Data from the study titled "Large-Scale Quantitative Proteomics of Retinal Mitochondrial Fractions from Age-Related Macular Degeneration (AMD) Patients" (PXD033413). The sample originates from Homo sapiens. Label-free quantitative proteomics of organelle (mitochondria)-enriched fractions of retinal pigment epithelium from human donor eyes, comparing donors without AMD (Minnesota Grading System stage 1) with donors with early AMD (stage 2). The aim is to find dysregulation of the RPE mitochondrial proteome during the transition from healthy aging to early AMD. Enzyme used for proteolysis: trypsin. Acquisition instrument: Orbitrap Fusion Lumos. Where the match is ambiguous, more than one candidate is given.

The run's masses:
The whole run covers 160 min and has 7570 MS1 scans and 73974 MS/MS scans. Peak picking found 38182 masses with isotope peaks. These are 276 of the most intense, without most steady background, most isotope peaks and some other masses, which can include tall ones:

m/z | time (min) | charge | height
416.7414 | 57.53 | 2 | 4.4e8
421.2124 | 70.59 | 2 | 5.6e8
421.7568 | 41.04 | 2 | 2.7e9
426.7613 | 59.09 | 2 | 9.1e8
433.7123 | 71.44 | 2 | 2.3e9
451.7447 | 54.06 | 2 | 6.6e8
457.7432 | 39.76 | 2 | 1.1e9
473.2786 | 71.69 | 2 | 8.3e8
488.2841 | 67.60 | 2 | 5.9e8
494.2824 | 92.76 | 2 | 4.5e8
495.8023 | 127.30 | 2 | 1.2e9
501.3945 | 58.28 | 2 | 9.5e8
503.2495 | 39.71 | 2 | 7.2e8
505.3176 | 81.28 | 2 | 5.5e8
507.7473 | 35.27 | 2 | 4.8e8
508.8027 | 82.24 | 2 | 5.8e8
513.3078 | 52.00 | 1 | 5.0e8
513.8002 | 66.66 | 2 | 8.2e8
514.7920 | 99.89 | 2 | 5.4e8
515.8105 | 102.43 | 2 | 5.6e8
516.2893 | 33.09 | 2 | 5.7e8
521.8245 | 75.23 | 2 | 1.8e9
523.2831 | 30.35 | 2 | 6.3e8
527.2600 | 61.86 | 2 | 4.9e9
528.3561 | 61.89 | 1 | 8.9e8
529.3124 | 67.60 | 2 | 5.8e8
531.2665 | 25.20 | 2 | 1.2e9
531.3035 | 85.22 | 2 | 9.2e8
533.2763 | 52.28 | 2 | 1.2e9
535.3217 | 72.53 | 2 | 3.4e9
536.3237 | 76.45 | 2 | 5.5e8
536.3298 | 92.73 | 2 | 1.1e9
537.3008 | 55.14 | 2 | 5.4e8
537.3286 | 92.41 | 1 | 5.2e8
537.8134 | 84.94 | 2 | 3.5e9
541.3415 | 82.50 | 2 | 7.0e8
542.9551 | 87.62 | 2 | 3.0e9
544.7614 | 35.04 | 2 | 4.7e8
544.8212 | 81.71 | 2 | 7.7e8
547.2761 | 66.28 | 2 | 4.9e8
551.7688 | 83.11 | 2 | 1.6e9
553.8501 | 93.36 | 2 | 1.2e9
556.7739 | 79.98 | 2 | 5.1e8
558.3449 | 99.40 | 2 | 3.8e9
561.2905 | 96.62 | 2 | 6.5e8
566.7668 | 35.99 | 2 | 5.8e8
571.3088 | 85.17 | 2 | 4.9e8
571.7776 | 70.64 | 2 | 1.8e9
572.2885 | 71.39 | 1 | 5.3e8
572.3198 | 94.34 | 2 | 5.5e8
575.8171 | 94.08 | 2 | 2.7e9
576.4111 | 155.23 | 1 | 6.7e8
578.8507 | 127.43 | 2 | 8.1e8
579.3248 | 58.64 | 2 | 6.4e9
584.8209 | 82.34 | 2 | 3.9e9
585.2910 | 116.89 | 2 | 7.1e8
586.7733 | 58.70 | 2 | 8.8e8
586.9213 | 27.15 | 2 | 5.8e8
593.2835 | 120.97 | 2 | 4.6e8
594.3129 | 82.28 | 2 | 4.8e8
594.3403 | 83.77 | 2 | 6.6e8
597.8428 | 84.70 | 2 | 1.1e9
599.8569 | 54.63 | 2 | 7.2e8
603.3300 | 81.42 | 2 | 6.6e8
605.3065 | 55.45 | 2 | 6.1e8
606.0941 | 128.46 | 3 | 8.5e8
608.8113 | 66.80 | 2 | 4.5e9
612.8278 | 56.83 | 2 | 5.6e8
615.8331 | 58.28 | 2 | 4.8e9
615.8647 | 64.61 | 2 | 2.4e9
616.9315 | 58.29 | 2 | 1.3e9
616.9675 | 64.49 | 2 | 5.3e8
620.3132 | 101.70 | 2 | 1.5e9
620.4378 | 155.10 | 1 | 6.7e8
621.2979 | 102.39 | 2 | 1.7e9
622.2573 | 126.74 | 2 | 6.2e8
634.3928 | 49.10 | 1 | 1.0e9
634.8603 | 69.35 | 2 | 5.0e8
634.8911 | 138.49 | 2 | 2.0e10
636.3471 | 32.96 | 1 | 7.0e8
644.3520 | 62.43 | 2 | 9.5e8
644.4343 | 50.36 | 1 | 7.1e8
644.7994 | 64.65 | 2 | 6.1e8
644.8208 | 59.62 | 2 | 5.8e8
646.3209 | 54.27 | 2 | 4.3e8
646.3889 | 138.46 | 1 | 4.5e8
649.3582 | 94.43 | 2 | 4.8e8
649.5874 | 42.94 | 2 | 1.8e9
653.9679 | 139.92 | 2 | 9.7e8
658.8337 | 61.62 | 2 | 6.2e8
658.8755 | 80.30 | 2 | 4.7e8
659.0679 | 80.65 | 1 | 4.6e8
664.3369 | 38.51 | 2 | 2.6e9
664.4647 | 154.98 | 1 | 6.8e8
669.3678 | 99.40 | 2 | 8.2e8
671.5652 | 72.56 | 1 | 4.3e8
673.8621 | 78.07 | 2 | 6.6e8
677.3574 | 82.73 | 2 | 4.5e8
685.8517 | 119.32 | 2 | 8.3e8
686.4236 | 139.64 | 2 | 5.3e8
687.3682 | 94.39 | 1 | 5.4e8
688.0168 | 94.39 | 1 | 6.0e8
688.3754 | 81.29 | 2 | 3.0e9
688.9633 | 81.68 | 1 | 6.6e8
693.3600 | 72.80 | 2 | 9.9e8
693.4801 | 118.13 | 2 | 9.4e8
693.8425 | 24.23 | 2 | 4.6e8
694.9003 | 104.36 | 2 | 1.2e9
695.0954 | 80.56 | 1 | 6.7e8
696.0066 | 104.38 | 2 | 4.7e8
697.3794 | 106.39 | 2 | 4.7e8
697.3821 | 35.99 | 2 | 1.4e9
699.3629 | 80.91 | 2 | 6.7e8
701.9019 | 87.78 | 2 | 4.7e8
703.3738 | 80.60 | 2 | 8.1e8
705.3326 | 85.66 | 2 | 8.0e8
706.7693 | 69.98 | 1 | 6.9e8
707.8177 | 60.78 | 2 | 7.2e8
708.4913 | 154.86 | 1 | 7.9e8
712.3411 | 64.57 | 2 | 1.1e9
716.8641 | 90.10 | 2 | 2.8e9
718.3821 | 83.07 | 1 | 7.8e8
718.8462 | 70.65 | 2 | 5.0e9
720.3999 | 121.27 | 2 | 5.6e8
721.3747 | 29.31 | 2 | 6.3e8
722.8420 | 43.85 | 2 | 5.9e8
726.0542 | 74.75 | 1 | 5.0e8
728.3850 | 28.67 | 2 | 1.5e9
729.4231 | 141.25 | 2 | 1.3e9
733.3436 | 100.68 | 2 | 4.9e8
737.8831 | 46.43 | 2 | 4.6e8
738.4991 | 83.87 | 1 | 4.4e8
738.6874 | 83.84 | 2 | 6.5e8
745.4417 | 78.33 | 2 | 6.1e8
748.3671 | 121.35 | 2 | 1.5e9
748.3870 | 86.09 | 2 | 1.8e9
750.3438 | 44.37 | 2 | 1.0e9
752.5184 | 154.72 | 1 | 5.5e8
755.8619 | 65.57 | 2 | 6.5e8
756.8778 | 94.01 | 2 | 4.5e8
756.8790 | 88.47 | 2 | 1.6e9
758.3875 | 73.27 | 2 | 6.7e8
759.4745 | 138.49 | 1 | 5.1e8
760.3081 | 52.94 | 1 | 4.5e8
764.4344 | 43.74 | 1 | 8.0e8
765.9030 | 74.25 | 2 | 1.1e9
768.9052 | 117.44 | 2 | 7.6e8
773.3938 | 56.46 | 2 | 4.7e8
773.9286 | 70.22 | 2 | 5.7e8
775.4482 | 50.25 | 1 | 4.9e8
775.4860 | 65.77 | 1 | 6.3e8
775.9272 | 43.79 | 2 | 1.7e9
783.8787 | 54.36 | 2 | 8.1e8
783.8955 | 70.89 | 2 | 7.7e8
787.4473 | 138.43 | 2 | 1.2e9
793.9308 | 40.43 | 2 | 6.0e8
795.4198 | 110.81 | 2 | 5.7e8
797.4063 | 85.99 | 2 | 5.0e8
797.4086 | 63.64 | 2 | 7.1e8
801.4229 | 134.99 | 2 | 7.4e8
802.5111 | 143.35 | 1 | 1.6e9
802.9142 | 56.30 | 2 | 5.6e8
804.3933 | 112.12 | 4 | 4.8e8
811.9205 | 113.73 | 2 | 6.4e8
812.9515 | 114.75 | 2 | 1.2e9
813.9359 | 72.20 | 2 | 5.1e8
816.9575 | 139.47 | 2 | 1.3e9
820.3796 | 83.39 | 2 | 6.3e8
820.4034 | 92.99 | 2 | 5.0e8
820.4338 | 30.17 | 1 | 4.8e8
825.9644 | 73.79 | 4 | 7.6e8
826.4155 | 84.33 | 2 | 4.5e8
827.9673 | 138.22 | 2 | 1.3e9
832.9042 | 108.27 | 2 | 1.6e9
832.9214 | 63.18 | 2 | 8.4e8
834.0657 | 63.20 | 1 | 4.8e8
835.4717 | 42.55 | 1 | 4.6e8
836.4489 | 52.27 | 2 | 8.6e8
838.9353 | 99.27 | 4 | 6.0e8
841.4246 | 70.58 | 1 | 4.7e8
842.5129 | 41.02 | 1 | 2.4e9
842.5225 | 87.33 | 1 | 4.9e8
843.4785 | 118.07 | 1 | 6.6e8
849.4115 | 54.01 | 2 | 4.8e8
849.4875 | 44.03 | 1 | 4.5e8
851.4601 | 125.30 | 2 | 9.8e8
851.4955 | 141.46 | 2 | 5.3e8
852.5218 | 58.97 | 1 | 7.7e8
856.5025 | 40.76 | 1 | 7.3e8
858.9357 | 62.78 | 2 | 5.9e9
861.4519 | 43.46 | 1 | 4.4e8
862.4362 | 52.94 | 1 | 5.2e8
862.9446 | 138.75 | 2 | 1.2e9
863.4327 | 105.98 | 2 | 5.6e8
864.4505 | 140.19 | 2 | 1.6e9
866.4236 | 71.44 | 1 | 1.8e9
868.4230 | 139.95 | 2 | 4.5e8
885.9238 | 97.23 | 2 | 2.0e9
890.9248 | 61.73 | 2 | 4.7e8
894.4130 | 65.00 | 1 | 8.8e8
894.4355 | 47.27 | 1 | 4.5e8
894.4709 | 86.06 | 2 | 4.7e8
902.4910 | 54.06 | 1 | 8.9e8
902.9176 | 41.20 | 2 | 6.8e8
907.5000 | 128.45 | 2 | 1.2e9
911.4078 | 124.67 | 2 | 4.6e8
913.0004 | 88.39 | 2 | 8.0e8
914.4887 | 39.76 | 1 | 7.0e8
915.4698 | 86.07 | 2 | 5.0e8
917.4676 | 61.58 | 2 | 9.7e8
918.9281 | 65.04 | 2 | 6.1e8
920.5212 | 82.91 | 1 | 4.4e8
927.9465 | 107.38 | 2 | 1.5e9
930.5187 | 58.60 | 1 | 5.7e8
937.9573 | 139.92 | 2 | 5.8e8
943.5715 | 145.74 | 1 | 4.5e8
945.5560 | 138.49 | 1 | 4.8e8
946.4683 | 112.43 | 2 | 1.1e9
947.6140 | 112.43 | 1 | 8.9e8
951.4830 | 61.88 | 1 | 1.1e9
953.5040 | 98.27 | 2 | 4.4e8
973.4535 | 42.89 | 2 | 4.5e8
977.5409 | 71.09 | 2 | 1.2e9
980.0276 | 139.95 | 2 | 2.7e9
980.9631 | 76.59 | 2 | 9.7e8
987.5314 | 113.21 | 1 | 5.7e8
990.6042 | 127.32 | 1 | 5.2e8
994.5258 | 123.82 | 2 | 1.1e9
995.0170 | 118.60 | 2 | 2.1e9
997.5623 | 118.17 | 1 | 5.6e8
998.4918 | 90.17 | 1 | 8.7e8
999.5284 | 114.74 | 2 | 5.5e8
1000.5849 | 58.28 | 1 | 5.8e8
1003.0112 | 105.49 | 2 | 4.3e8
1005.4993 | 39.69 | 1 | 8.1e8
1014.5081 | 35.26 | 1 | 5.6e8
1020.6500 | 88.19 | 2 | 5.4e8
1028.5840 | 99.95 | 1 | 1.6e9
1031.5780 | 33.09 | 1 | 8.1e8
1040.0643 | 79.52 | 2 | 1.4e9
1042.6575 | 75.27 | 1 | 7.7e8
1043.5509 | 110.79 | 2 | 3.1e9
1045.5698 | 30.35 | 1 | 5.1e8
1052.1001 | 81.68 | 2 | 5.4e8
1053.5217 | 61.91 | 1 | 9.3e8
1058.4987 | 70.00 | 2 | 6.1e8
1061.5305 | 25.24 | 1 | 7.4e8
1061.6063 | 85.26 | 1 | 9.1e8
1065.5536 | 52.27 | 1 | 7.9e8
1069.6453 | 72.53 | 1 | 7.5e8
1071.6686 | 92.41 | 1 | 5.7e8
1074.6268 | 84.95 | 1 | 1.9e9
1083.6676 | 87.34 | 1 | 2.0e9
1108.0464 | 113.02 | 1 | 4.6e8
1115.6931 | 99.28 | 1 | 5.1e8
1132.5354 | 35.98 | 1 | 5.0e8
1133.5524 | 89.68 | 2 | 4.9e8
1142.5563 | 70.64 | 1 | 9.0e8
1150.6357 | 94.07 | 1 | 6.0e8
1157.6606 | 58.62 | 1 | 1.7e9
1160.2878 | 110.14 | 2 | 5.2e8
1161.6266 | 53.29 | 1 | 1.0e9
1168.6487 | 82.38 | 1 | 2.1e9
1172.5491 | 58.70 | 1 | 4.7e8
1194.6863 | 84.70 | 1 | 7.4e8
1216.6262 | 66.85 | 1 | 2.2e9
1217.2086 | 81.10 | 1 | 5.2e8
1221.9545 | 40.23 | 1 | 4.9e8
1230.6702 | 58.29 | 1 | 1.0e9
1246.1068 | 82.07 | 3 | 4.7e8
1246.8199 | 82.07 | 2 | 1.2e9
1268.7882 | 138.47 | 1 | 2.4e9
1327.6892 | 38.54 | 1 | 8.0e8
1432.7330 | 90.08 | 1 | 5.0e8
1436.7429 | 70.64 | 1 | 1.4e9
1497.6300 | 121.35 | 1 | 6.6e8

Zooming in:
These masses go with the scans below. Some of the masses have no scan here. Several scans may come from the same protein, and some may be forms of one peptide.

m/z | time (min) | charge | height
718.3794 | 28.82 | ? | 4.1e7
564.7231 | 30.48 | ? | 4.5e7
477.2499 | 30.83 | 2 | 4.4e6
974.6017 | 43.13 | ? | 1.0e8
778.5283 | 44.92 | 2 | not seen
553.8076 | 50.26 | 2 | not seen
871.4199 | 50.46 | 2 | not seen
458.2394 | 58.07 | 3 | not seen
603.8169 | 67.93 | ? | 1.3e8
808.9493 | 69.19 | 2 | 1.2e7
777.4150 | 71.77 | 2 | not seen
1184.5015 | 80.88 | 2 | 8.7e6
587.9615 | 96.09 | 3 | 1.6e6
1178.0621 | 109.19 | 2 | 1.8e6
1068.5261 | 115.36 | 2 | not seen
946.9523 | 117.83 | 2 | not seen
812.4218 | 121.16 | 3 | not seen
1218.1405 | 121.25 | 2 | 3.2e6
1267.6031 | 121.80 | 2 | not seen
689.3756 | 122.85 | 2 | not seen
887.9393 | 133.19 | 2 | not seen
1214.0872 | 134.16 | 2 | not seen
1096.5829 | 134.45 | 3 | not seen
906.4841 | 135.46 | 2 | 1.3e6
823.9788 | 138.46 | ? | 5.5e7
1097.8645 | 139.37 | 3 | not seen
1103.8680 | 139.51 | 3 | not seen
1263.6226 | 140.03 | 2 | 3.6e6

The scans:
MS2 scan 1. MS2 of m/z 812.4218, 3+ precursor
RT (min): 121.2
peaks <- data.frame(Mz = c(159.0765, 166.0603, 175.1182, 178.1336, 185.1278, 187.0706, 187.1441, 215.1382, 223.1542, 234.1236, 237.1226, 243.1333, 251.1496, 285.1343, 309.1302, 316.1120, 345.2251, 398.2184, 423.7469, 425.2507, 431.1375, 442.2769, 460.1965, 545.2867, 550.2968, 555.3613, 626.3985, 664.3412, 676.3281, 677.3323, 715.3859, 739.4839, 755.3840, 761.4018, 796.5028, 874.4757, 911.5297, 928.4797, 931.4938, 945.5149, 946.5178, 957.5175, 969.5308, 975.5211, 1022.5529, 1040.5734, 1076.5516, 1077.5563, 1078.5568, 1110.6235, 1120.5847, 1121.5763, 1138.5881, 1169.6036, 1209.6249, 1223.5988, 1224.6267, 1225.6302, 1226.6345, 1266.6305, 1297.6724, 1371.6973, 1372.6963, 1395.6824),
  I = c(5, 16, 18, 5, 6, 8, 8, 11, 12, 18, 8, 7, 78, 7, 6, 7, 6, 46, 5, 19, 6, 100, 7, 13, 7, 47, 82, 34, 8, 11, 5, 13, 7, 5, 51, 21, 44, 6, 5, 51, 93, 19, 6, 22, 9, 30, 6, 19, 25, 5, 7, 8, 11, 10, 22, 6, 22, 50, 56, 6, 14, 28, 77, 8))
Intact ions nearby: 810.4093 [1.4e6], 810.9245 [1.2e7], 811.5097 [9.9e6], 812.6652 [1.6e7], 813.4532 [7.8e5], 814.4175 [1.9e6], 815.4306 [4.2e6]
Call: LELGHNPLTYAGEEDGLALPGLR
Chance of being right: 0.99
Source protein: Chondroadherin-like protein (CHADL, Q6NUI6)
Fragment annotation: y(1) at 175.1182, y(3) at 345.2251, y(4) at 442.2769, y(5) at 555.3613, y(6) at 626.3985, y(7) at 739.4839, y(8) at 796.5028, y(9) at 911.5297, y(10) at 1040.5734, y(11) at 1169.6036, y(12) at 1226.6345, y(13) at 1297.6724, b(2) at 243.1333, b(5) at 550.2968, b(6) at 664.3412, b(8) at 874.4757, b(9) at 975.5211, b(10) at 1138.5881, b(11) at 1209.6249, b(13) at 1395.6824, y(4)-NH3 at 425.2507, y(10)-H2O at 1022.5529, b(9)-H2O at 957.5175, b(10)-H2O at 1120.5847, a(2) at 215.1382, GE-CO internal at 159.0765, LA internal at 185.1278, GE internal at 187.0706, GHN internal at 309.1302, GEE internal at 316.1120, GEED internal at 431.1375

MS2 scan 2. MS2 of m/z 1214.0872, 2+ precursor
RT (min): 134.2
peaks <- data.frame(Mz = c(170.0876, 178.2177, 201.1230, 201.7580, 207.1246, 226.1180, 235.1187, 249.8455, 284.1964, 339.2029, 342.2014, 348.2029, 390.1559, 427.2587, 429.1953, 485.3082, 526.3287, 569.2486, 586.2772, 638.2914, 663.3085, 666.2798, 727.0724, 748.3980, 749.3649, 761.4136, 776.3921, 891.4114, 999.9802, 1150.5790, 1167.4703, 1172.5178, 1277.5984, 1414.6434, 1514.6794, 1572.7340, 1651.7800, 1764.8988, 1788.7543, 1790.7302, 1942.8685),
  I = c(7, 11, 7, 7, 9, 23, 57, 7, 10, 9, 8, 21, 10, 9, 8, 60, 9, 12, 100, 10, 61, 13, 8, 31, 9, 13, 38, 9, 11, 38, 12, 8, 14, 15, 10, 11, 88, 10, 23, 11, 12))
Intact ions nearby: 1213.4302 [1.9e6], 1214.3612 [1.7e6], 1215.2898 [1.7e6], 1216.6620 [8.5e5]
Call: DIAEPHIPC[+57.0215]LMPEYFEPQIK
Chance of being right: 0.90
Source protein: Small ribosomal subunit protein mS39 (PTCD3, Q96EY7)
Fragment annotation: y(4) at 485.3082, y(6) at 761.4136, y(9) at 1150.5790, y(13) at 1651.7800, y(16)++ at 999.9802, b(4) at 429.1953, b(6) at 663.3085, b(7) at 776.3921, b(11) at 1277.5984, b(16) at 1942.8685, a(2) at 201.1230, a(7) at 748.3980, PH-CO internal at 207.1246, PQ internal at 226.1180, PH internal at 235.1187, PQI internal at 339.2029, PHI internal at 348.2029, PEYFE internal at 666.2798

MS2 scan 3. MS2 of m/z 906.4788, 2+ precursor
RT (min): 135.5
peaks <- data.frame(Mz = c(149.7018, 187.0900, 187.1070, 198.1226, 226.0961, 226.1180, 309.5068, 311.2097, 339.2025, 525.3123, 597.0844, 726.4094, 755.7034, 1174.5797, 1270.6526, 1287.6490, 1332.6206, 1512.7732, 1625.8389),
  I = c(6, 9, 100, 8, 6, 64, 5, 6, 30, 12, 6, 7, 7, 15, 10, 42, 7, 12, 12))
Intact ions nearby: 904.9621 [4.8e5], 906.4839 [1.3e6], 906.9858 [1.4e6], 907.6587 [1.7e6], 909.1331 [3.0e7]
Call: NKDGVLVDEFGLPQIPA
Chance of being right: 0.85
Source protein: Charged multivesicular body protein 5 (CHMP5, Q9NZZ3)
Fragment annotation: y(2) at 187.1070, y(5) at 525.3123, b(7) at 726.4094, b(11) at 1174.5797, b(12) at 1287.6490, b(14) at 1512.7732, b(15) at 1625.8389, b(2)-NH3 at 226.1180, b(12)-NH3 at 1270.6526, LPQ internal at 339.2025

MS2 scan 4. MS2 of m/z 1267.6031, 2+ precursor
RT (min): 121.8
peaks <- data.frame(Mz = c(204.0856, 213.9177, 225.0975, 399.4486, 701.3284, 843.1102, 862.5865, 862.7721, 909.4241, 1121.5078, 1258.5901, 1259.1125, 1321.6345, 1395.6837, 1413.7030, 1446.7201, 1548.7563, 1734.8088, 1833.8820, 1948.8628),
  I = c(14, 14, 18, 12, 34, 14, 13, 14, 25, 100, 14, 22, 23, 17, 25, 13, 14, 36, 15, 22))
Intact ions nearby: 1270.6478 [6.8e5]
Call: HSTIFDVGENLTVPDEFTVEER
Chance of being right: 0.90
Source protein: Mitochondrial adenyl nucleotide antiporter SLC25A25 (SLC25A25, Q6KCM7)
Fragment annotation: y(7) at 909.4241, y(9) at 1121.5078, y(11) at 1321.6345, y(13) at 1548.7563, y(15) at 1734.8088, y(16) at 1833.8820, b(2) at 225.0975, b(6) at 701.3284, b(13) at 1413.7030, b(13)-H2O at 1395.6837, precursor-H2O++ at 1258.5901, precursor-NH3++ at 1259.1125

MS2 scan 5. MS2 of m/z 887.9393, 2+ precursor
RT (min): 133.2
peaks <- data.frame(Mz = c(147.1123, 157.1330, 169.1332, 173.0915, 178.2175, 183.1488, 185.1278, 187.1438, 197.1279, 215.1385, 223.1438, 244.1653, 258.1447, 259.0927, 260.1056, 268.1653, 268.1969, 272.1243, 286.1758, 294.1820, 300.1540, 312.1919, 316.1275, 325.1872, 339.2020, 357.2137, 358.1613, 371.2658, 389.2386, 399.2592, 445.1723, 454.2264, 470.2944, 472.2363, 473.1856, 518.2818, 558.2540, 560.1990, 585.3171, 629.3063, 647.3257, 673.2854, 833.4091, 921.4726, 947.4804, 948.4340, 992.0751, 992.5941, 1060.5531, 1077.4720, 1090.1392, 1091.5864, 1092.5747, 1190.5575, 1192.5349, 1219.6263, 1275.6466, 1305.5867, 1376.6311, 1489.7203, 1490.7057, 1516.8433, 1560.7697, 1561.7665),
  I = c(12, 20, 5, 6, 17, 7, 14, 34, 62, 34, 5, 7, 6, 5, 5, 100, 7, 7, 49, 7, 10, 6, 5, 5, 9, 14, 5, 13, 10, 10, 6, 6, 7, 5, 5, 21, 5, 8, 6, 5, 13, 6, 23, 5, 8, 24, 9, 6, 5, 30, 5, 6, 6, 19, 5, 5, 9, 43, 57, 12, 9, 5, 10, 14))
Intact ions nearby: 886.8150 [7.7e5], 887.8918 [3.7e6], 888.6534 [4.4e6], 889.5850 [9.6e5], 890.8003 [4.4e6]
Call: LTALADLEDWEELEK
Chance of being right: 0.99
Source protein: Vacuolar protein sorting-associated protein 16 homolog (VPS16, Q9H269)
Fragment annotation: y(1) at 147.1123, y(3) at 389.2386, y(4) at 518.2818, y(5) at 647.3257, y(6) at 833.4091, y(7) at 948.4340, y(8) at 1077.4720, y(9) at 1190.5575, y(10) at 1305.5867, y(11) at 1376.6311, y(12) at 1489.7203, b(2) at 215.1385, b(3) at 286.1758, b(4) at 399.2592, b(5) at 470.2944, b(6) at 585.3171, y(2)-H2O at 258.1447, y(5)-H2O at 629.3063, b(2)-H2O at 197.1279, b(3)-H2O at 268.1653, a(2) at 187.1438, a(4) at 371.2658, AL-CO internal at 157.1330, TA internal at 173.0915, AL internal at 185.1278, EE internal at 259.0927, LAD internal at 300.1540, WE internal at 316.1275, TALA internal at 357.2137, DLE internal at 358.1613, WEE internal at 445.1723, DLED internal at 473.1856, WEEL internal at 558.2540, EDWE internal at 560.1990

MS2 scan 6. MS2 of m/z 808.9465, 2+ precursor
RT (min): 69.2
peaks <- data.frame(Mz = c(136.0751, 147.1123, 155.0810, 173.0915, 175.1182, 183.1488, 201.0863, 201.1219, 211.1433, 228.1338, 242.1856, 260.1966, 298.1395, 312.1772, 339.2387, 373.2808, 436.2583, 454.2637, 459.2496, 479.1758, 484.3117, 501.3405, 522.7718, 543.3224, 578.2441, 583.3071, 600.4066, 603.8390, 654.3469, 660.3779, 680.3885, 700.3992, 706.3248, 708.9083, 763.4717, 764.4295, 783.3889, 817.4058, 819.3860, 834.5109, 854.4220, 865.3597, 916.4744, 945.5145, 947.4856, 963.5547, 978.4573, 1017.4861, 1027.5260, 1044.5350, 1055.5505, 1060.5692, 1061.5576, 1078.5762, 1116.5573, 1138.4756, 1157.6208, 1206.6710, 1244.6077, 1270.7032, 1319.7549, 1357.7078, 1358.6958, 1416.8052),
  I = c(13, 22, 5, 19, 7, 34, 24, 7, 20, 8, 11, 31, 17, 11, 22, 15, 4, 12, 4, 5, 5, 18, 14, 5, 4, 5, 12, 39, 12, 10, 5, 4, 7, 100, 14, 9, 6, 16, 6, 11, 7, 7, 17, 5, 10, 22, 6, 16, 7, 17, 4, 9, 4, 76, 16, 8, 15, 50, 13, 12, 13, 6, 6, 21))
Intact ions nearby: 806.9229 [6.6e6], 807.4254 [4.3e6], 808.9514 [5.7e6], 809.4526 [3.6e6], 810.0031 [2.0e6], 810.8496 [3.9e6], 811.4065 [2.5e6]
Call: AEPLKDEAYVQILK
Chance of being right: 0.99
Source protein: Unconventional myosin-VIIa (MYO7A, Q13402)
Fragment annotation: y(1) at 147.1123, y(2) at 260.1966, y(3) at 373.2808, y(4) at 501.3405, y(5) at 600.4066, y(6) at 763.4717, y(7) at 834.5109, y(8) at 963.5547, y(9) at 1078.5762, y(10) at 1206.6710, y(10)++ at 603.8390, y(11) at 1319.7549, y(11)++ at 660.3779, y(12) at 1416.8052, y(12)++ at 708.9083, b(2) at 201.0863, b(3) at 298.1395, b(6) at 654.3469, b(7) at 783.3889, b(8) at 854.4220, b(9) at 1017.4861, b(10) at 1116.5573, b(11) at 1244.6077, b(12) at 1357.7078, y(2)-H2O at 242.1856, y(4)-NH3 at 484.3117, y(9)-H2O at 1060.5692, y(9)-NH3 at 1061.5576, y(12)-NH3++ at 700.3992, y(13)-H2O++ at 764.4295, a(2) at 173.0915, PL-CO internal at 183.1488, PL internal at 211.1433, VQ internal at 228.1338, PLK internal at 339.2387, PLKD internal at 454.2637, DEAY internal at 479.1758, PLKDE internal at 583.3071, imm Y at 136.0751

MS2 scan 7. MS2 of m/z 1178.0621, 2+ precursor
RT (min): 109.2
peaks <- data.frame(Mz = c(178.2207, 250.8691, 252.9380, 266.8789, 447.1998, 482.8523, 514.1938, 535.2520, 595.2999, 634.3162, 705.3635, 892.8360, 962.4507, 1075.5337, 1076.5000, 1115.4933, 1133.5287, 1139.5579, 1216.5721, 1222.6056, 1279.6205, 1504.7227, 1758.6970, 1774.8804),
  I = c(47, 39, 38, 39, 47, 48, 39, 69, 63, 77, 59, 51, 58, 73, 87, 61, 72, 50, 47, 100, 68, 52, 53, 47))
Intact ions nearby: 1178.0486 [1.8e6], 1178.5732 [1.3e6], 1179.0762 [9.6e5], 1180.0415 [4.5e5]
Call: YDGKAVAEQLFGPQAQAENTAF
Chance of being right: 0.90
Source protein: Retinaldehyde-binding protein 1 (RLBP1, P12271)
Fragment annotation: y(10) at 1076.5000, y(11) at 1133.5287, b(5) at 535.2520, b(6) at 634.3162, b(7) at 705.3635, b(9) at 962.4507, b(10) at 1075.5337, b(11) at 1222.6056, b(12) at 1279.6205, b(14) at 1504.7227, b(17) at 1774.8804, y(11)-H2O at 1115.4933

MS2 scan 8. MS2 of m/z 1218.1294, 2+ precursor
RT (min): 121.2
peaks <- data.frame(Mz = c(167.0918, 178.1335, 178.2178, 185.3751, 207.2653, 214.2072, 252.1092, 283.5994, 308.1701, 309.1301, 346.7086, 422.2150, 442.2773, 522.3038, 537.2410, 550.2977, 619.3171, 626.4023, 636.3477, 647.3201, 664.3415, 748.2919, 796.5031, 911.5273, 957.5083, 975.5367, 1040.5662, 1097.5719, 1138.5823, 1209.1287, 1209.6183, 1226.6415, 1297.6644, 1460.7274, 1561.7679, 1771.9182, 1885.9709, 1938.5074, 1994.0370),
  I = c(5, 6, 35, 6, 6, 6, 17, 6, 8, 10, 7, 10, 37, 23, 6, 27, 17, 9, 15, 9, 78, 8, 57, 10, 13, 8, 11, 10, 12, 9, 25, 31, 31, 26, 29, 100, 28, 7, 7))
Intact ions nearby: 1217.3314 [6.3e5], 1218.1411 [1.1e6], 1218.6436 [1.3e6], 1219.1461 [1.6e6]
The same neutral mass as scan 1, in a different charge state and at about the same time. Recurring here: that scan's b(11), y(4), y(6), y(8), y(9), y(10), y(12) and y(13).
Call: LELGHNPLTYAGEEDGLALPGLR
Chance of being right: 0.99
Source protein: Chondroadherin-like protein (CHADL, Q6NUI6)
Fragment annotation: y(4) at 442.2773, y(6) at 626.4023, y(8) at 796.5031, y(9) at 911.5273, y(10) at 1040.5662, y(12) at 1226.6415, y(13) at 1297.6644, y(14) at 1460.7274, y(15) at 1561.7679, y(17) at 1771.9182, y(18) at 1885.9709, b(5) at 550.2977, b(6) at 664.3415, b(9) at 975.5367, b(10) at 1138.5823, b(11) at 1209.6183, b(6)-NH3 at 647.3201, b(9)-H2O at 957.5083, a(5) at 522.3038, a(6) at 636.3477, precursor-H2O++ at 1209.1287, HN internal at 252.1092, LGH internal at 308.1701, GHN internal at 309.1301, LGHN internal at 422.2150

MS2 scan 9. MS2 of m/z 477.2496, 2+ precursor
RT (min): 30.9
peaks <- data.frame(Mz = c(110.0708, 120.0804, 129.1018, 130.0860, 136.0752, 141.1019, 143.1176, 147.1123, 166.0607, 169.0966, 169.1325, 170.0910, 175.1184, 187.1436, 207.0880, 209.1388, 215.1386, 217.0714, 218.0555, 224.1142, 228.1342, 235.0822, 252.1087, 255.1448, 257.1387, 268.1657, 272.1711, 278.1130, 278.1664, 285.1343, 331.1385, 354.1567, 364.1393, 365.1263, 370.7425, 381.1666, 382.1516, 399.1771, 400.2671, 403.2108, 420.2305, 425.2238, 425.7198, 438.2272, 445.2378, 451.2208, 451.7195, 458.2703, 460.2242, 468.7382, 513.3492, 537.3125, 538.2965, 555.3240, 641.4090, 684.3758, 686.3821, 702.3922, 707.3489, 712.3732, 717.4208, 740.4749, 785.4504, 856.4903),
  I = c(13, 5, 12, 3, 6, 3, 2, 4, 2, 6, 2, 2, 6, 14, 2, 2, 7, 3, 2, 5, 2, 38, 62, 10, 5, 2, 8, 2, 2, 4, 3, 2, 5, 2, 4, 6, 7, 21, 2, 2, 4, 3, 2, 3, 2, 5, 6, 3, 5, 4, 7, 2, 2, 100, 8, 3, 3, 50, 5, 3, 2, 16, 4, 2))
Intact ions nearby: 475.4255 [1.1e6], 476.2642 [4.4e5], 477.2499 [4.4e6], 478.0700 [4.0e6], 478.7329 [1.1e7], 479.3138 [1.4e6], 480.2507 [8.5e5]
Call: NHFPSVPR
Chance of being right: 0.99
Source protein: Chondroadherin-like protein (CHADL, Q6NUI6)
Fragment annotation: y(1) at 175.1184, y(2) at 272.1711, y(4) at 458.2703, y(5) at 555.3240, y(5)++ at 278.1664, y(6) at 702.3922, y(7)++ at 420.2305, b(2) at 252.1087, b(3) at 399.1771, y(2)-NH3 at 255.1448, y(5)-H2O at 537.3125, y(5)-NH3 at 538.2965, y(6)-H2O at 684.3758, b(2)-NH3 at 235.0822, b(3)-H2O at 381.1666, b(3)-NH3 at 382.1516, a(2) at 224.1142, precursor-NH3++ at 468.7382, HF-CO internal at 257.1387, HF internal at 285.1343, imm H at 110.0708, imm F at 120.0804

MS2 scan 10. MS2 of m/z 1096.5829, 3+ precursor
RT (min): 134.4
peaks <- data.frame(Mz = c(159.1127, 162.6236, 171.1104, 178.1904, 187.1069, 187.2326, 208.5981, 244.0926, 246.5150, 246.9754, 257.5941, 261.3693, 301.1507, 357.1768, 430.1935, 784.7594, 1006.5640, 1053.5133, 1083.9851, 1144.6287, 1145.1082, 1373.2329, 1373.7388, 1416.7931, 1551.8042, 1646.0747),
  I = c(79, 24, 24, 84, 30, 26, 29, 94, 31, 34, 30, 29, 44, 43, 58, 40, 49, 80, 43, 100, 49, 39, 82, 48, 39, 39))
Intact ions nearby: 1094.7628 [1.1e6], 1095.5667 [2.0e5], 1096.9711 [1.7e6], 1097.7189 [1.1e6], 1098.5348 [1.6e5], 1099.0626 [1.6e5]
Call: SVNELTDQIFEGPLKAEPLKDEAYVQILK
Chance of being right: 0.90
Source protein: Unconventional myosin-VIIa (MYO7A, Q13402)
Fragment annotation: y(12) at 1416.7931, y(18)++ at 1006.5640, y(20)++ at 1144.6287, y(24)++ at 1373.2329, b(2) at 187.1069, b(3) at 301.1507, b(4) at 430.1935, a(2) at 159.1127, NEL internal at 357.1768, y(24)++ isotope at 1373.7388

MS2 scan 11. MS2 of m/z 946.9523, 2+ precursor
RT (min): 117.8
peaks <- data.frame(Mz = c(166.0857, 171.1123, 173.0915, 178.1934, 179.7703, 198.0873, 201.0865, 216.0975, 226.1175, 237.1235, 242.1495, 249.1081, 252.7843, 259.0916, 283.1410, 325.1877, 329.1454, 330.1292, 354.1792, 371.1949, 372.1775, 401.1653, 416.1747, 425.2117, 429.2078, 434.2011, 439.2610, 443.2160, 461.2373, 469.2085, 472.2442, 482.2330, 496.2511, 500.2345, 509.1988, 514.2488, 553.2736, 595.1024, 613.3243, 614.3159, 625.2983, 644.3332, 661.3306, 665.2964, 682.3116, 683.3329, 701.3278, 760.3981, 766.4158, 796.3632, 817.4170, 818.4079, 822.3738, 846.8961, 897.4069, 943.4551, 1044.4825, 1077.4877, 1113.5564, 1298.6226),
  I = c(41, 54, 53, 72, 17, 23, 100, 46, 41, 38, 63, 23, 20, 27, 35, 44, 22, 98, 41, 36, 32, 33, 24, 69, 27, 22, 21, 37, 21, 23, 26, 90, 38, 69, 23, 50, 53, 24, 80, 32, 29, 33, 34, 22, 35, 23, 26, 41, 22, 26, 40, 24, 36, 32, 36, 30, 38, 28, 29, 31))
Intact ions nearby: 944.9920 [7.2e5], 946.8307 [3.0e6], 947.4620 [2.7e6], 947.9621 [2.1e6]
Relative to scan 7, the neutral mass is about 462.22 Da lighter. Moved by the same mass: scan 7's b(9) to 500.2345 (b(5) here), b(10) to 613.3243 (b(6) here), b(11) to 760.3981 (b(7) here), b(12) to 817.4170 (b(8) here).
Call: AVAEQ[+0.9840]LFGPQAQAENTAF
Chance of being right: 0.95
Source protein: Retinaldehyde-binding protein 1 (RLBP1, P12271)
Fragment annotation: y(1) at 166.0857, y(2) at 237.1235, b(2) at 171.1123, b(3) at 242.1495, b(4) at 371.1949, b(5) at 500.2345, b(6) at 613.3243, b(7) at 760.3981, b(8) at 817.4170, b(11) at 1113.5564, y(4)-H2O at 434.2011, b(5)-H2O at 482.2330, GPQ internal at 283.1410, QAE internal at 329.1454, AEQ[+0.9840] internal at 330.1292, GPQA internal at 354.1792, EQ[+0.9840]L internal at 372.1775, AENT internal at 416.1747, PQAQ internal at 425.2117, AEQ[+0.9840]L internal at 443.2160, PQAQA internal at 496.2511, PQAQAE internal at 625.2983

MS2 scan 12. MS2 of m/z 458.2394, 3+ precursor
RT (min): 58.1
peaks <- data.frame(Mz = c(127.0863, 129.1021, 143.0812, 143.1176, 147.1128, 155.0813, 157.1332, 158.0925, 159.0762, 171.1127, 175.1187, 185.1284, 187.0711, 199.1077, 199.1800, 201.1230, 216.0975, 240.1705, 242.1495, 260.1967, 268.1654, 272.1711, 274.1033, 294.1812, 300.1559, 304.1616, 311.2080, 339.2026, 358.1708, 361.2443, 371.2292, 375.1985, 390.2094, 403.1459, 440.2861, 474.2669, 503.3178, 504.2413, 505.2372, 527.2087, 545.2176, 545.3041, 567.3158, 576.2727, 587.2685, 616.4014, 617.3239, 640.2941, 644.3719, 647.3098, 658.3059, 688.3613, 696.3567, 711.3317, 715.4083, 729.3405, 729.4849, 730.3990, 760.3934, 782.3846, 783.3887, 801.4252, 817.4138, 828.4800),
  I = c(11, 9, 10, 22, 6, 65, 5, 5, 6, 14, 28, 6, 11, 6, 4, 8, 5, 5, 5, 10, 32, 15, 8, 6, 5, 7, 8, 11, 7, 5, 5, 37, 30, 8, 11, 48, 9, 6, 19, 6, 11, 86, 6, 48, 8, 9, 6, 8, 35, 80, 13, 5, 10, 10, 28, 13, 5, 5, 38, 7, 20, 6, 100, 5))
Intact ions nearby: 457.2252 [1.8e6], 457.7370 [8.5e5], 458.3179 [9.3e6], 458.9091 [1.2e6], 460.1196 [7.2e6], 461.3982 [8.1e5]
Call: AASGEELAVAVAER
Chance of being right: 0.99
Source protein: Retinaldehyde-binding protein 1 (RLBP1, P12271)
Fragment annotation: y(1) at 175.1187, y(2) at 304.1616, y(3) at 375.1985, y(4) at 474.2669, y(5) at 545.3041, y(6) at 644.3719, y(7) at 715.4083, b(2) at 143.0812, b(6) at 545.2176, b(7) at 658.3059, b(8) at 729.3405, y(1)-NH3 at 158.0925, y(3)-NH3 at 358.1708, b(6)-H2O at 527.2087, b(7)-H2O at 640.2941, b(8)-H2O at 711.3317, ASG internal at 216.0975, AVA internal at 242.1495, SGE internal at 274.1033, VAE internal at 300.1559, SGEE internal at 403.1459

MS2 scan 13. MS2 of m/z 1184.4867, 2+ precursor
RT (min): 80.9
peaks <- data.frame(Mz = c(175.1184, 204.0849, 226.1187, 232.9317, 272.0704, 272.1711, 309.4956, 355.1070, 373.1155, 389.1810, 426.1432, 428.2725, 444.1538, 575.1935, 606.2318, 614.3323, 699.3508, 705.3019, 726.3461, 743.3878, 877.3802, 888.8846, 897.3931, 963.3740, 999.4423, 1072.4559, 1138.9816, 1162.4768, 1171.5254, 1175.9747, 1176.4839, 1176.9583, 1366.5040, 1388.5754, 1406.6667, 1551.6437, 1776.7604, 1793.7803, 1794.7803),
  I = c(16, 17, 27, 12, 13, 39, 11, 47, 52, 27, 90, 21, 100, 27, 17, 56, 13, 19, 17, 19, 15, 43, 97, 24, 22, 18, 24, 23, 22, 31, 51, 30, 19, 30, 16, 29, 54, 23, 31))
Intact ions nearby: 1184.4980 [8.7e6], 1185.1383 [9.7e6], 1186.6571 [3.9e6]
Call: C[+57.0215]Q[-17.0265]TAMPQYGC[+57.0215]VWC[+57.0215]EGERPR
Chance of being right: 0.75
Source protein: Plexin-B1 (PLXNB1, O43157), if the peptide is right
Fragment annotation: y(1) at 175.1184, y(2) at 272.1711, y(3) at 428.2725, y(5) at 614.3323, y(14) at 1793.7803, y(14)++ at 897.3931, b(2) at 272.0704, b(3) at 373.1155, b(4) at 444.1538, b(5) at 575.1935, b(8) at 963.3740, y(6)-NH3 at 726.3461, y(8)-NH3 at 1072.4559, y(9)-NH3 at 1171.5254, y(11)-NH3 at 1388.5754, y(12)-NH3 at 1551.6437, y(14)-NH3 at 1776.7604, y(14)-NH3++ at 888.8846, b(3)-H2O at 355.1070, b(4)-H2O at 426.1432, precursor-NH3++ at 1175.9747, PQ internal at 226.1187, PQY internal at 389.1810, PQYGC[+57.0215] internal at 606.2318, PQYGC[+57.0215]V internal at 705.3019, precursor-NH3++ isotope at 1176.4839, y(14) isotope at 1794.7803

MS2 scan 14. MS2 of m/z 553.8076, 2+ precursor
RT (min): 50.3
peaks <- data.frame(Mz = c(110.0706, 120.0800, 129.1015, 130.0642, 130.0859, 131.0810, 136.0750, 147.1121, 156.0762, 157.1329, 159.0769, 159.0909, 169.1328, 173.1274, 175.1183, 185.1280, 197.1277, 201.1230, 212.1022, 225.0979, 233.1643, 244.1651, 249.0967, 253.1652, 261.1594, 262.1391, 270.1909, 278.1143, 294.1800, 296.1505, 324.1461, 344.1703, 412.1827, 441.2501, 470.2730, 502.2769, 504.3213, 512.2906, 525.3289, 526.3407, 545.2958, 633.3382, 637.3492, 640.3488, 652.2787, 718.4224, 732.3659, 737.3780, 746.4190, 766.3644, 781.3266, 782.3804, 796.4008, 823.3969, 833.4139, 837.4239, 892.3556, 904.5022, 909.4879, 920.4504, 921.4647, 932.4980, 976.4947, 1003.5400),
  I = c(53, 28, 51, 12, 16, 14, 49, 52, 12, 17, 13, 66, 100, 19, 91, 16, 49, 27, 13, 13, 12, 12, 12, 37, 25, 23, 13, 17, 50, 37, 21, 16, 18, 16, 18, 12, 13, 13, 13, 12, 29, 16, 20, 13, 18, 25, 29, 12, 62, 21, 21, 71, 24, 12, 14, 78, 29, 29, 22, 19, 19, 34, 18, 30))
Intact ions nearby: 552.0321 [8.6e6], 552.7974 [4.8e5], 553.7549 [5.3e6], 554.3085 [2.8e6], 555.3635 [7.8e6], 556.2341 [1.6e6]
Call: LRAEYLWR
Chance of being right: 0.95
Source protein: Unconventional myosin-VIIa (MYO7A, Q13402)
Fragment annotation: y(1) at 175.1183, y(4) at 637.3492, y(6) at 837.4239, b(2) at 270.1909, b(4) at 470.2730, b(5) at 633.3382, b(6) at 746.4190, b(7) at 932.4980, y(2)-NH3 at 344.1703, y(7)-NH3 at 976.4947, b(2)-NH3 at 253.1652, a(6) at 718.4224, a(7) at 904.5022, precursor-NH3++ at 545.2958, imm Y at 136.0750, imm W at 159.0909

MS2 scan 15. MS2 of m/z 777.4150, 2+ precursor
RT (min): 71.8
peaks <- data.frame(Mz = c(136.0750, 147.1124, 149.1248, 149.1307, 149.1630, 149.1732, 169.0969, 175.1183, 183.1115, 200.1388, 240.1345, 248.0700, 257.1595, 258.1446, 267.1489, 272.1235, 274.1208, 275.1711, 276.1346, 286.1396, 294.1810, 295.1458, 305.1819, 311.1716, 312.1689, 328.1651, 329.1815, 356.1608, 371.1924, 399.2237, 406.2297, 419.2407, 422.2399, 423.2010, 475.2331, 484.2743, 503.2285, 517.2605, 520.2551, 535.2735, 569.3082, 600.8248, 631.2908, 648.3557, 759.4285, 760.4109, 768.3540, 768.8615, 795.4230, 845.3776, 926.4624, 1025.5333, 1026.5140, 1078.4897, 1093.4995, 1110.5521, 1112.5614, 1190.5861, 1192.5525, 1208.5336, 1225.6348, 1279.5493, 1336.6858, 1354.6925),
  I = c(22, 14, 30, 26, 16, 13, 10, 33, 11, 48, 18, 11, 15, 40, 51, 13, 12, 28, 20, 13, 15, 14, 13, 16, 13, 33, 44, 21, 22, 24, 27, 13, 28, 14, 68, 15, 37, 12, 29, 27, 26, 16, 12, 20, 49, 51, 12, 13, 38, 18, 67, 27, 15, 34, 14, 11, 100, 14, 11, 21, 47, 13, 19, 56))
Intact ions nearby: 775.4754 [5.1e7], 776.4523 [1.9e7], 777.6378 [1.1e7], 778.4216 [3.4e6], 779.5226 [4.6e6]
Call: AKELSVMFIETSAK
Chance of being right: 0.99
Source protein: Ras-related protein Rab-6B (RAB6B, Q9NRW1)
Fragment annotation: y(1) at 147.1124, y(3) at 305.1819, y(4) at 406.2297, y(5) at 535.2735, y(6) at 648.3557, y(7) at 795.4230, y(8) at 926.4624, y(9) at 1025.5333, y(10) at 1112.5614, y(12) at 1354.6925, b(2) at 200.1388, b(3) at 329.1815, b(12) at 1336.6858, y(5)-H2O at 517.2605, b(2)-NH3 at 183.1115, b(3)-H2O at 311.1716

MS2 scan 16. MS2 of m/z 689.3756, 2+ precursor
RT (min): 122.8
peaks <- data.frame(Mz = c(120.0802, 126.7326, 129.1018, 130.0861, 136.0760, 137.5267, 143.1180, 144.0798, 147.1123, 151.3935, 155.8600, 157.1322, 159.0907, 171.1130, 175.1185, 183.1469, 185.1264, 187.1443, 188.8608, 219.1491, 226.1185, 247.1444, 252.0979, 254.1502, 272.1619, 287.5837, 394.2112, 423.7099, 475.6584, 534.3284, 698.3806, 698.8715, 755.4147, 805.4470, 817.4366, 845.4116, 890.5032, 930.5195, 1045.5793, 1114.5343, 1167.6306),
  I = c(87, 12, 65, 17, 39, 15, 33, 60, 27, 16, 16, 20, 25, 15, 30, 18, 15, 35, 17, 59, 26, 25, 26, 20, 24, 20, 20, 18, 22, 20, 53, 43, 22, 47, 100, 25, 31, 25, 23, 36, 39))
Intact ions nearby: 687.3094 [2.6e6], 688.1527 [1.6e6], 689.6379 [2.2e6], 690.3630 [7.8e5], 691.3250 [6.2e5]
Call: unidentified

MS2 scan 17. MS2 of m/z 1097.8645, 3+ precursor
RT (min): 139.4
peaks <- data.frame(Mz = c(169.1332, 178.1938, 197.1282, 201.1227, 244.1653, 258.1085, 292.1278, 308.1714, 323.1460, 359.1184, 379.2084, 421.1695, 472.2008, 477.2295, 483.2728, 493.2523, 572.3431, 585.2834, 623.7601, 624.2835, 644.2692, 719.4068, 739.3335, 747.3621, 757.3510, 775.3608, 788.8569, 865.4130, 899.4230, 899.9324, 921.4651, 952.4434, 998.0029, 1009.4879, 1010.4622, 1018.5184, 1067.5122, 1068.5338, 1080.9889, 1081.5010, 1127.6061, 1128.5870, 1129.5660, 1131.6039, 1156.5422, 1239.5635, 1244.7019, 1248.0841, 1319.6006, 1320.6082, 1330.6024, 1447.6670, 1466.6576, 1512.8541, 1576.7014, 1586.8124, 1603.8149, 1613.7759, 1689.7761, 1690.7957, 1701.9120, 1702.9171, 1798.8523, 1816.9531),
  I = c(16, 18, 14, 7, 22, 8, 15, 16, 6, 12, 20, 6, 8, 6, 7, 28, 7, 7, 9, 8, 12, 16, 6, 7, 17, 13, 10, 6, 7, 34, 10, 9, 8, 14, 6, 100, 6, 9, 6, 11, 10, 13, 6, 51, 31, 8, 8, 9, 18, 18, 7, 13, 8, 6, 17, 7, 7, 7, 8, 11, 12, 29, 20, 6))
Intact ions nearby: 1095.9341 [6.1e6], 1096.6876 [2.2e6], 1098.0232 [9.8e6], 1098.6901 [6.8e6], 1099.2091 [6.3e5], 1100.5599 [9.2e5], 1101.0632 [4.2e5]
Call: VFVHGD[-18.0106]DLSGFYQEIDENILPSDFGGTLPK
Chance of being right: 0.40
Not ruled out: VFVHGDD[-18.0106]LSGFYQEIDENILPSDFGGTLPK (0.40)
Source protein: Retinaldehyde-binding protein 1 (RLBP1, P12271)
Fragment annotation, taking the likeliest candidate: y(2) at 244.1653, y(6) at 572.3431, y(7) at 719.4068, y(9) at 921.4651, y(10) at 1018.5184, y(11) at 1131.6039, y(12) at 1244.7019, y(19)++ at 1068.5338, b(4) at 483.2728, b(8) at 865.4130, b(9) at 952.4434, b(10) at 1009.4879, b(11) at 1156.5422, b(12) at 1319.6006, b(13) at 1447.6670, b(14) at 1576.7014, b(14)++ at 788.8569, b(15) at 1689.7761, b(19)++ at 1080.9889, LS internal at 201.1227, QE internal at 258.1085, YQ internal at 292.1278, DEN internal at 359.1184, YQE internal at 421.1695, IDEN internal at 472.2008, b(12) isotope at 1320.6082

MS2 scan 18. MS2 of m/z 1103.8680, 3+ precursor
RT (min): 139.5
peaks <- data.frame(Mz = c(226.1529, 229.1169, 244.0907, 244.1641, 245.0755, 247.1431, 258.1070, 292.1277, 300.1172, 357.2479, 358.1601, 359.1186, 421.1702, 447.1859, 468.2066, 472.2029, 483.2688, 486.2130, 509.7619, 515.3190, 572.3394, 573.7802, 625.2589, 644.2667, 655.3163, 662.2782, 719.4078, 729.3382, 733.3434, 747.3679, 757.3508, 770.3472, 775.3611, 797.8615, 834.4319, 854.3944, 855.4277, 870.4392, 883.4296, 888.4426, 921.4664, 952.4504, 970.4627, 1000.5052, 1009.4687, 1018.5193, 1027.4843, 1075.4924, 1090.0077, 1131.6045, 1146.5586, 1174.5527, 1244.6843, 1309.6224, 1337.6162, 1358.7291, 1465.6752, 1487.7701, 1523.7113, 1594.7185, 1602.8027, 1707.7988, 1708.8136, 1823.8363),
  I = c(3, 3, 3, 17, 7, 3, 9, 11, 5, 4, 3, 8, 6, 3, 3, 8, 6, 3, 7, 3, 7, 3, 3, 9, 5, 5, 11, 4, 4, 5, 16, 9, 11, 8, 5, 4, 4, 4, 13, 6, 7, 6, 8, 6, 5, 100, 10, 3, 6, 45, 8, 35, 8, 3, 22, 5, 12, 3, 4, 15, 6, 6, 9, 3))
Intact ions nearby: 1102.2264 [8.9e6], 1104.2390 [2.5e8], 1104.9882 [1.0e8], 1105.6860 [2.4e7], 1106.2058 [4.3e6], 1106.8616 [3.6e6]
Call: VFVHGDDLSGFYQEIDENILPSDFGGTLPK
Chance of being right: 0.99
Source protein: Retinaldehyde-binding protein 1 (RLBP1, P12271)
Fragment annotation: y(2) at 244.1641, y(3) at 357.2479, y(5) at 515.3190, y(6) at 572.3394, y(7) at 719.4078, y(8) at 834.4319, y(9) at 921.4664, y(10) at 1018.5193, y(10)++ at 509.7619, y(11) at 1131.6045, y(12) at 1244.6843, y(13) at 1358.7291, y(14) at 1487.7701, y(15) at 1602.8027, b(2) at 247.1431, b(4) at 483.2688, b(6) at 655.3163, b(7) at 770.3472, b(8) at 883.4296, b(9) at 970.4627, b(10) at 1027.4843, b(11) at 1174.5527, b(12) at 1337.6162, b(13) at 1465.6752, b(13)++ at 733.3434, b(14) at 1594.7185, b(14)++ at 797.8615, b(15) at 1707.7988, b(15)++ at 854.3944, b(19)++ at 1090.0077, y(2)-H2O at 226.1529, y(10)-H2O at 1000.5052, y(28)-NH3++ at 1523.7113, b(9)-H2O at 952.4504, b(10)-H2O at 1009.4687, a(11) at 1146.5586, a(12) at 1309.6224, DL internal at 229.1169, EN internal at 244.0907, DE internal at 245.0755, QE internal at 258.1070, YQ internal at 292.1277, PSD internal at 300.1172, EID internal at 358.1601, DEN internal at 359.1186, YQE internal at 421.1702, PSDF internal at 447.1859, IDEN internal at 472.2029, b(15) isotope at 1708.8136

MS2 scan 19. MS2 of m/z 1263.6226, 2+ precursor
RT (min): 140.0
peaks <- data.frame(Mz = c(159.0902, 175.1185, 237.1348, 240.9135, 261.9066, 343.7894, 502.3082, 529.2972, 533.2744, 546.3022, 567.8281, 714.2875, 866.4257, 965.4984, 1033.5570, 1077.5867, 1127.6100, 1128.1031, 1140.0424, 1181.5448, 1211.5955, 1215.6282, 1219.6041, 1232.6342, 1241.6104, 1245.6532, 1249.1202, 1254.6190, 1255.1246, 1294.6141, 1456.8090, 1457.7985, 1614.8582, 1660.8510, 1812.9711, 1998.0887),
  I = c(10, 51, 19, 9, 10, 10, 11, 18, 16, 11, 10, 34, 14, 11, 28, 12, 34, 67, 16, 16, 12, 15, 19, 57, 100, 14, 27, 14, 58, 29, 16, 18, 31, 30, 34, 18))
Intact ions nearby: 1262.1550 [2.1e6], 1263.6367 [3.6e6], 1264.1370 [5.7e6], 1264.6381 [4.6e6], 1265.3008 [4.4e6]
Call: C[+39.9949]ETSPRPTPATLPVAVWFGATER
Chance of being right: 0.40
Source protein: Plexin-B1 (PLXNB1, O43157), if the peptide is right
Fragment annotation: y(1) at 175.1185, y(5) at 533.2744, y(7) at 866.4257, y(8) at 965.4984, y(11) at 1232.6342, y(15) at 1614.8582, y(17) at 1812.9711, y(19)++ at 1033.5570, y(21)++ at 1127.6100, b(6) at 714.2875, b(11) at 1181.5448, b(12) at 1294.6141, b(16) at 1660.8510, y(11)-NH3 at 1215.6282, precursor-H2O++ at 1254.6190, precursor-NH3++ at 1255.1246, imm W at 159.0902, y(21)++ isotope at 1128.1031

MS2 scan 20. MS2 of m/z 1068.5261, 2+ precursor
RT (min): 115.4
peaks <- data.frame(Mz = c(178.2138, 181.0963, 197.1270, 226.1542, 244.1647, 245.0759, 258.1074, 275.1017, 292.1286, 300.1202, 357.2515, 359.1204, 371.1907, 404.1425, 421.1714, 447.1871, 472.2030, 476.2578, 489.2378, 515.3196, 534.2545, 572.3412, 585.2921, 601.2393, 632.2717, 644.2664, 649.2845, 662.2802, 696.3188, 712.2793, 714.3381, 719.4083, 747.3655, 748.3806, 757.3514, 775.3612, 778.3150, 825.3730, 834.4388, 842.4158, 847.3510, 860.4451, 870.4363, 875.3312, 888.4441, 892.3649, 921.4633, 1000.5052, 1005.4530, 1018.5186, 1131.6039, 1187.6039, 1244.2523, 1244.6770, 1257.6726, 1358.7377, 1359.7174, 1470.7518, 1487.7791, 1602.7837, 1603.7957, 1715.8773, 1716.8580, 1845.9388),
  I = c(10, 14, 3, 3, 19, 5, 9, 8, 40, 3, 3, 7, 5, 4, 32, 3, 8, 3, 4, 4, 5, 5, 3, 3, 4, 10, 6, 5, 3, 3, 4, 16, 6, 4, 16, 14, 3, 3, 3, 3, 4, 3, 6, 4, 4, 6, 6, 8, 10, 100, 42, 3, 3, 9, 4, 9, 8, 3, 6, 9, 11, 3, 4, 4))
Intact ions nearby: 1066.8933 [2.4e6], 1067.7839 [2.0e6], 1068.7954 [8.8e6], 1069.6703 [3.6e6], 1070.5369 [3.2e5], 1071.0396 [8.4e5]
Relative to scan 18, this peptide measures about 1173.54 Da lighter. The peaks in common include scan 18's y(8), y(9), y(10), y(11), y(12), y(13), y(14) and y(15). Shifted by that mass: scan 18's b(13) to 292.1286 (b(2) here), b(14) to 421.1714 (b(3) here), b(15) to 534.2545 (b(4) here).
Call: YQEIDENILPSDFGGTLPK
Chance of being right: 0.99
Source protein: Retinaldehyde-binding protein 1 (RLBP1, P12271)
Fragment annotation: y(2) at 244.1647, y(3) at 357.2515, y(5) at 515.3196, y(6) at 572.3412, y(7) at 719.4083, y(8) at 834.4388, y(9) at 921.4633, y(10) at 1018.5186, y(11) at 1131.6039, y(12) at 1244.6770, y(13) at 1358.7377, y(14) at 1487.7791, y(15) at 1602.7837, y(16) at 1715.8773, b(2) at 292.1286, b(3) at 421.1714, b(4) at 534.2545, b(5) at 649.2845, b(6) at 778.3150, b(7) at 892.3649, b(8) at 1005.4530, y(2)-H2O at 226.1542, y(10)-H2O at 1000.5052, y(14)-NH3 at 1470.7518, b(2)-NH3 at 275.1017, b(3)-NH3 at 404.1425, b(7)-NH3 at 875.3312, DE internal at 245.0759, QE internal at 258.1074, PSD internal at 300.1202, DEN internal at 359.1204, QEI internal at 371.1907, PSDF internal at 447.1871, IDEN internal at 472.2030, y(15) isotope at 1603.7957

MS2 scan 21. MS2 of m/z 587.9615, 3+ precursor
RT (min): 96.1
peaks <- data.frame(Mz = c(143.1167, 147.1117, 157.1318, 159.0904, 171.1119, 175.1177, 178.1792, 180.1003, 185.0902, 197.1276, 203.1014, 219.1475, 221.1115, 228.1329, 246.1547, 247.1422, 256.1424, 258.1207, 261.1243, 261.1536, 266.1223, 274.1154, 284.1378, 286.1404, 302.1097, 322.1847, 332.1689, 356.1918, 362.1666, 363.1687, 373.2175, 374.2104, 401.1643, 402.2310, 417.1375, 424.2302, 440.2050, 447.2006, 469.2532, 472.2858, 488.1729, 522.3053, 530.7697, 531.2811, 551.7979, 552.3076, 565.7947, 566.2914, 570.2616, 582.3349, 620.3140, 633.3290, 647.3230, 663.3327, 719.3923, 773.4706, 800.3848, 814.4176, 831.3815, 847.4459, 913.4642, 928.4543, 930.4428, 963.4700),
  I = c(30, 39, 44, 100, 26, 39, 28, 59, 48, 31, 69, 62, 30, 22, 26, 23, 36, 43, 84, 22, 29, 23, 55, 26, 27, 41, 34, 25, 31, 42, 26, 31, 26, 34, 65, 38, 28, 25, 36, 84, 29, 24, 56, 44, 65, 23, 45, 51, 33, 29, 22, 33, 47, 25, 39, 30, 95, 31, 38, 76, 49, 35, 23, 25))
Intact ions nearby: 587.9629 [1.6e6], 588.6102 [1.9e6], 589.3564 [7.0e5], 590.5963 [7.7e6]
Call: AIHFIHQPWYFTTT
Chance of being right: 0.99
Source protein: Retinaldehyde-binding protein 1 (RLBP1, P12271)
Fragment annotation: y(2) at 221.1115, b(3) at 322.1847, b(4) at 469.2532, b(5) at 582.3349, b(6) at 719.3923, b(7) at 847.4459, b(7)++ at 424.2302, b(9)++ at 565.7947, b(10)++ at 647.3230, y(2)-H2O at 203.1014, a(2) at 157.1318, PWY internal at 447.2006, imm W at 159.0904, b(9)++ isotope at 566.2914

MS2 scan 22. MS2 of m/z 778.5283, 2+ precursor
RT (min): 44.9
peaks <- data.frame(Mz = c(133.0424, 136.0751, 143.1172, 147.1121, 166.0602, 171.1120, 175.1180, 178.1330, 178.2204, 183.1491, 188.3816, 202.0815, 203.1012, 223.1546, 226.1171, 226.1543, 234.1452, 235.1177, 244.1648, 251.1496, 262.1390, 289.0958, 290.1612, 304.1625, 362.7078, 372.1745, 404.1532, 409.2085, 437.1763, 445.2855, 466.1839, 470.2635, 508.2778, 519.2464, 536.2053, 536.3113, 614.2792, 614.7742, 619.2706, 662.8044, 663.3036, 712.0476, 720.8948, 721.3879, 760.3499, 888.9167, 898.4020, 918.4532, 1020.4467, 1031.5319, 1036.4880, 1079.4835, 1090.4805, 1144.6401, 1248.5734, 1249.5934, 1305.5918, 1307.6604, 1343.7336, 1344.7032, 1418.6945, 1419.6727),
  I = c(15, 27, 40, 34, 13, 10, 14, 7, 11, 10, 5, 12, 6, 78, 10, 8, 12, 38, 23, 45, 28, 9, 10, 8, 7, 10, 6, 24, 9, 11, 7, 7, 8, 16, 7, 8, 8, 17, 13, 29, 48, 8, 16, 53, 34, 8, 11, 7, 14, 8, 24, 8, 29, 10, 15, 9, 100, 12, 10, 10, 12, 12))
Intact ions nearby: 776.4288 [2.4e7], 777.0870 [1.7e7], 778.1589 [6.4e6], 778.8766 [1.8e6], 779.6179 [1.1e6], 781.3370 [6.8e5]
Call: not identified

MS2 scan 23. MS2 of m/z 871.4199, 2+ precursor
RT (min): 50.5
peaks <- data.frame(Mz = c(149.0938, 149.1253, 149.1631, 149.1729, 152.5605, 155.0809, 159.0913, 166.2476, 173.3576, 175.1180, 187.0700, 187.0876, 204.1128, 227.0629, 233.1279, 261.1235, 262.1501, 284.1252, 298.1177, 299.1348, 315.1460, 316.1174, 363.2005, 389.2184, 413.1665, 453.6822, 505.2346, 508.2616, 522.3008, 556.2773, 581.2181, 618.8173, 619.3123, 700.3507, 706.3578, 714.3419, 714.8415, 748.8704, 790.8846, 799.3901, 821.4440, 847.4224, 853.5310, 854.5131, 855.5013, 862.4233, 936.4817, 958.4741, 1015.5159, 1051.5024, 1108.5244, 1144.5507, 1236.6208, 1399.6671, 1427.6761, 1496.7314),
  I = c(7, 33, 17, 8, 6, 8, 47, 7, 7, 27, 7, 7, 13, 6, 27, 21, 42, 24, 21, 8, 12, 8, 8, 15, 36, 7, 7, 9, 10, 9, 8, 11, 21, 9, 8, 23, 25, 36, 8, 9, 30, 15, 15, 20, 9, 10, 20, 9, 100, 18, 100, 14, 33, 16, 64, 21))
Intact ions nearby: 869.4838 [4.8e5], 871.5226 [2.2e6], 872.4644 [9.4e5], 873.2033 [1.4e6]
Call: GSTPYKGDDEGIFISR
Chance of being right: 0.99
Source protein: Protein scribble homolog (SCRIB, Q14160)
Fragment annotation: y(1) at 175.1180, y(2) at 262.1501, y(4) at 522.3008, y(7) at 821.4440, y(8) at 936.4817, y(9) at 1051.5024, y(10) at 1108.5244, y(11) at 1236.6208, y(11)++ at 618.8173, y(12) at 1399.6671, y(12)++ at 700.3507, y(13) at 1496.7314, y(13)++ at 748.8704, y(14)++ at 799.3901, y(14)-NH3++ at 790.8846, precursor-H2O++ at 862.4233, PYK internal at 389.2184
Another precursor seems to contribute: WQPGEEPAGSVVQDSR (2+, m/z 871.41): b(2) at 315.1460, y(4) at 505.2346, y(8) at 847.4224, y(10) at 1015.5159, y(11) at 1144.5507, y(14) at 1427.6761

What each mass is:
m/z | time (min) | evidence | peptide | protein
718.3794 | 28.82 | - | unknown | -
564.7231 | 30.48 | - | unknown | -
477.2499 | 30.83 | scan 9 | NHFPSVPR | CHADL
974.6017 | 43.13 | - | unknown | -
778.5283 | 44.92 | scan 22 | unknown | -
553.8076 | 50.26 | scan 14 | LRAEYLWR | MYO7A
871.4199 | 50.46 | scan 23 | GSTPYKGDDEGIFISR | SCRIB
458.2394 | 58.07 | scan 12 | AASGEELAVAVAER | RLBP1
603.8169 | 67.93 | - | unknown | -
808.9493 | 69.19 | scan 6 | AEPLKDEAYVQILK | MYO7A
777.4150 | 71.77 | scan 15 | AKELSVMFIETSAK | RAB6B
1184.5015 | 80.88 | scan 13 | C[+57.0215]Q[-17.0265]TAMPQYGC[+57.0215]VWC[+57.0215]EGERPR (uncertain) | PLXNB1, if the peptide is right
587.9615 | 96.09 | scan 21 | AIHFIHQPWYFTTT | RLBP1
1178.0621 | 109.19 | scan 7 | YDGKAVAEQLFGPQAQAENTAF | RLBP1
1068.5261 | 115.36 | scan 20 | YQEIDENILPSDFGGTLPK | RLBP1
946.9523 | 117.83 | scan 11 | AVAEQ[+0.9840]LFGPQAQAENTAF | RLBP1
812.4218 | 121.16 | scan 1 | LELGHNPLTYAGEEDGLALPGLR | CHADL
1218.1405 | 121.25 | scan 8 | LELGHNPLTYAGEEDGLALPGLR | CHADL
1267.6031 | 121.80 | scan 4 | HSTIFDVGENLTVPDEFTVEER | SLC25A25
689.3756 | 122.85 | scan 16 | unknown | -
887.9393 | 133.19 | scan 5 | LTALADLEDWEELEK | VPS16
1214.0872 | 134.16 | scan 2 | DIAEPHIPC[+57.0215]LMPEYFEPQIK | PTCD3
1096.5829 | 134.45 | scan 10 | SVNELTDQIFEGPLKAEPLKDEAYVQILK | MYO7A
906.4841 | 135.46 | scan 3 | NKDGVLVDEFGLPQIPA | CHMP5
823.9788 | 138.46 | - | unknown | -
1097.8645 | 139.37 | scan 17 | VFVHGD[-18.0106]DLSGFYQEIDENILPSDFGGTLPK (site uncertain) | RLBP1
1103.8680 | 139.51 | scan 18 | VFVHGDDLSGFYQEIDENILPSDFGGTLPK | RLBP1
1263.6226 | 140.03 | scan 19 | C[+39.9949]ETSPRPTPATLPVAVWFGATER (only a guess) | PLXNB1, if the peptide is right

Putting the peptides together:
- Scans 1, 8 and 9: 2 peptides of Chondroadherin-like protein (CHADL, Q6NUI6). These scans cover residues 235-257 and 435-442 of its 762 residues.
- Scans 6, 10 and 14: 3 peptides of Unconventional myosin-VIIa (MYO7A, Q13402). These scans cover residues 859-866 and 1791-1819 of its 2215 residues.
- Scans 7, 11, 12, 17, 18, 20 and 21: 6 peptides of Retinaldehyde-binding protein 1 (RLBP1, P12271). These scans cover residues 74-87, 237-250 and 266-317 of its 317 residues.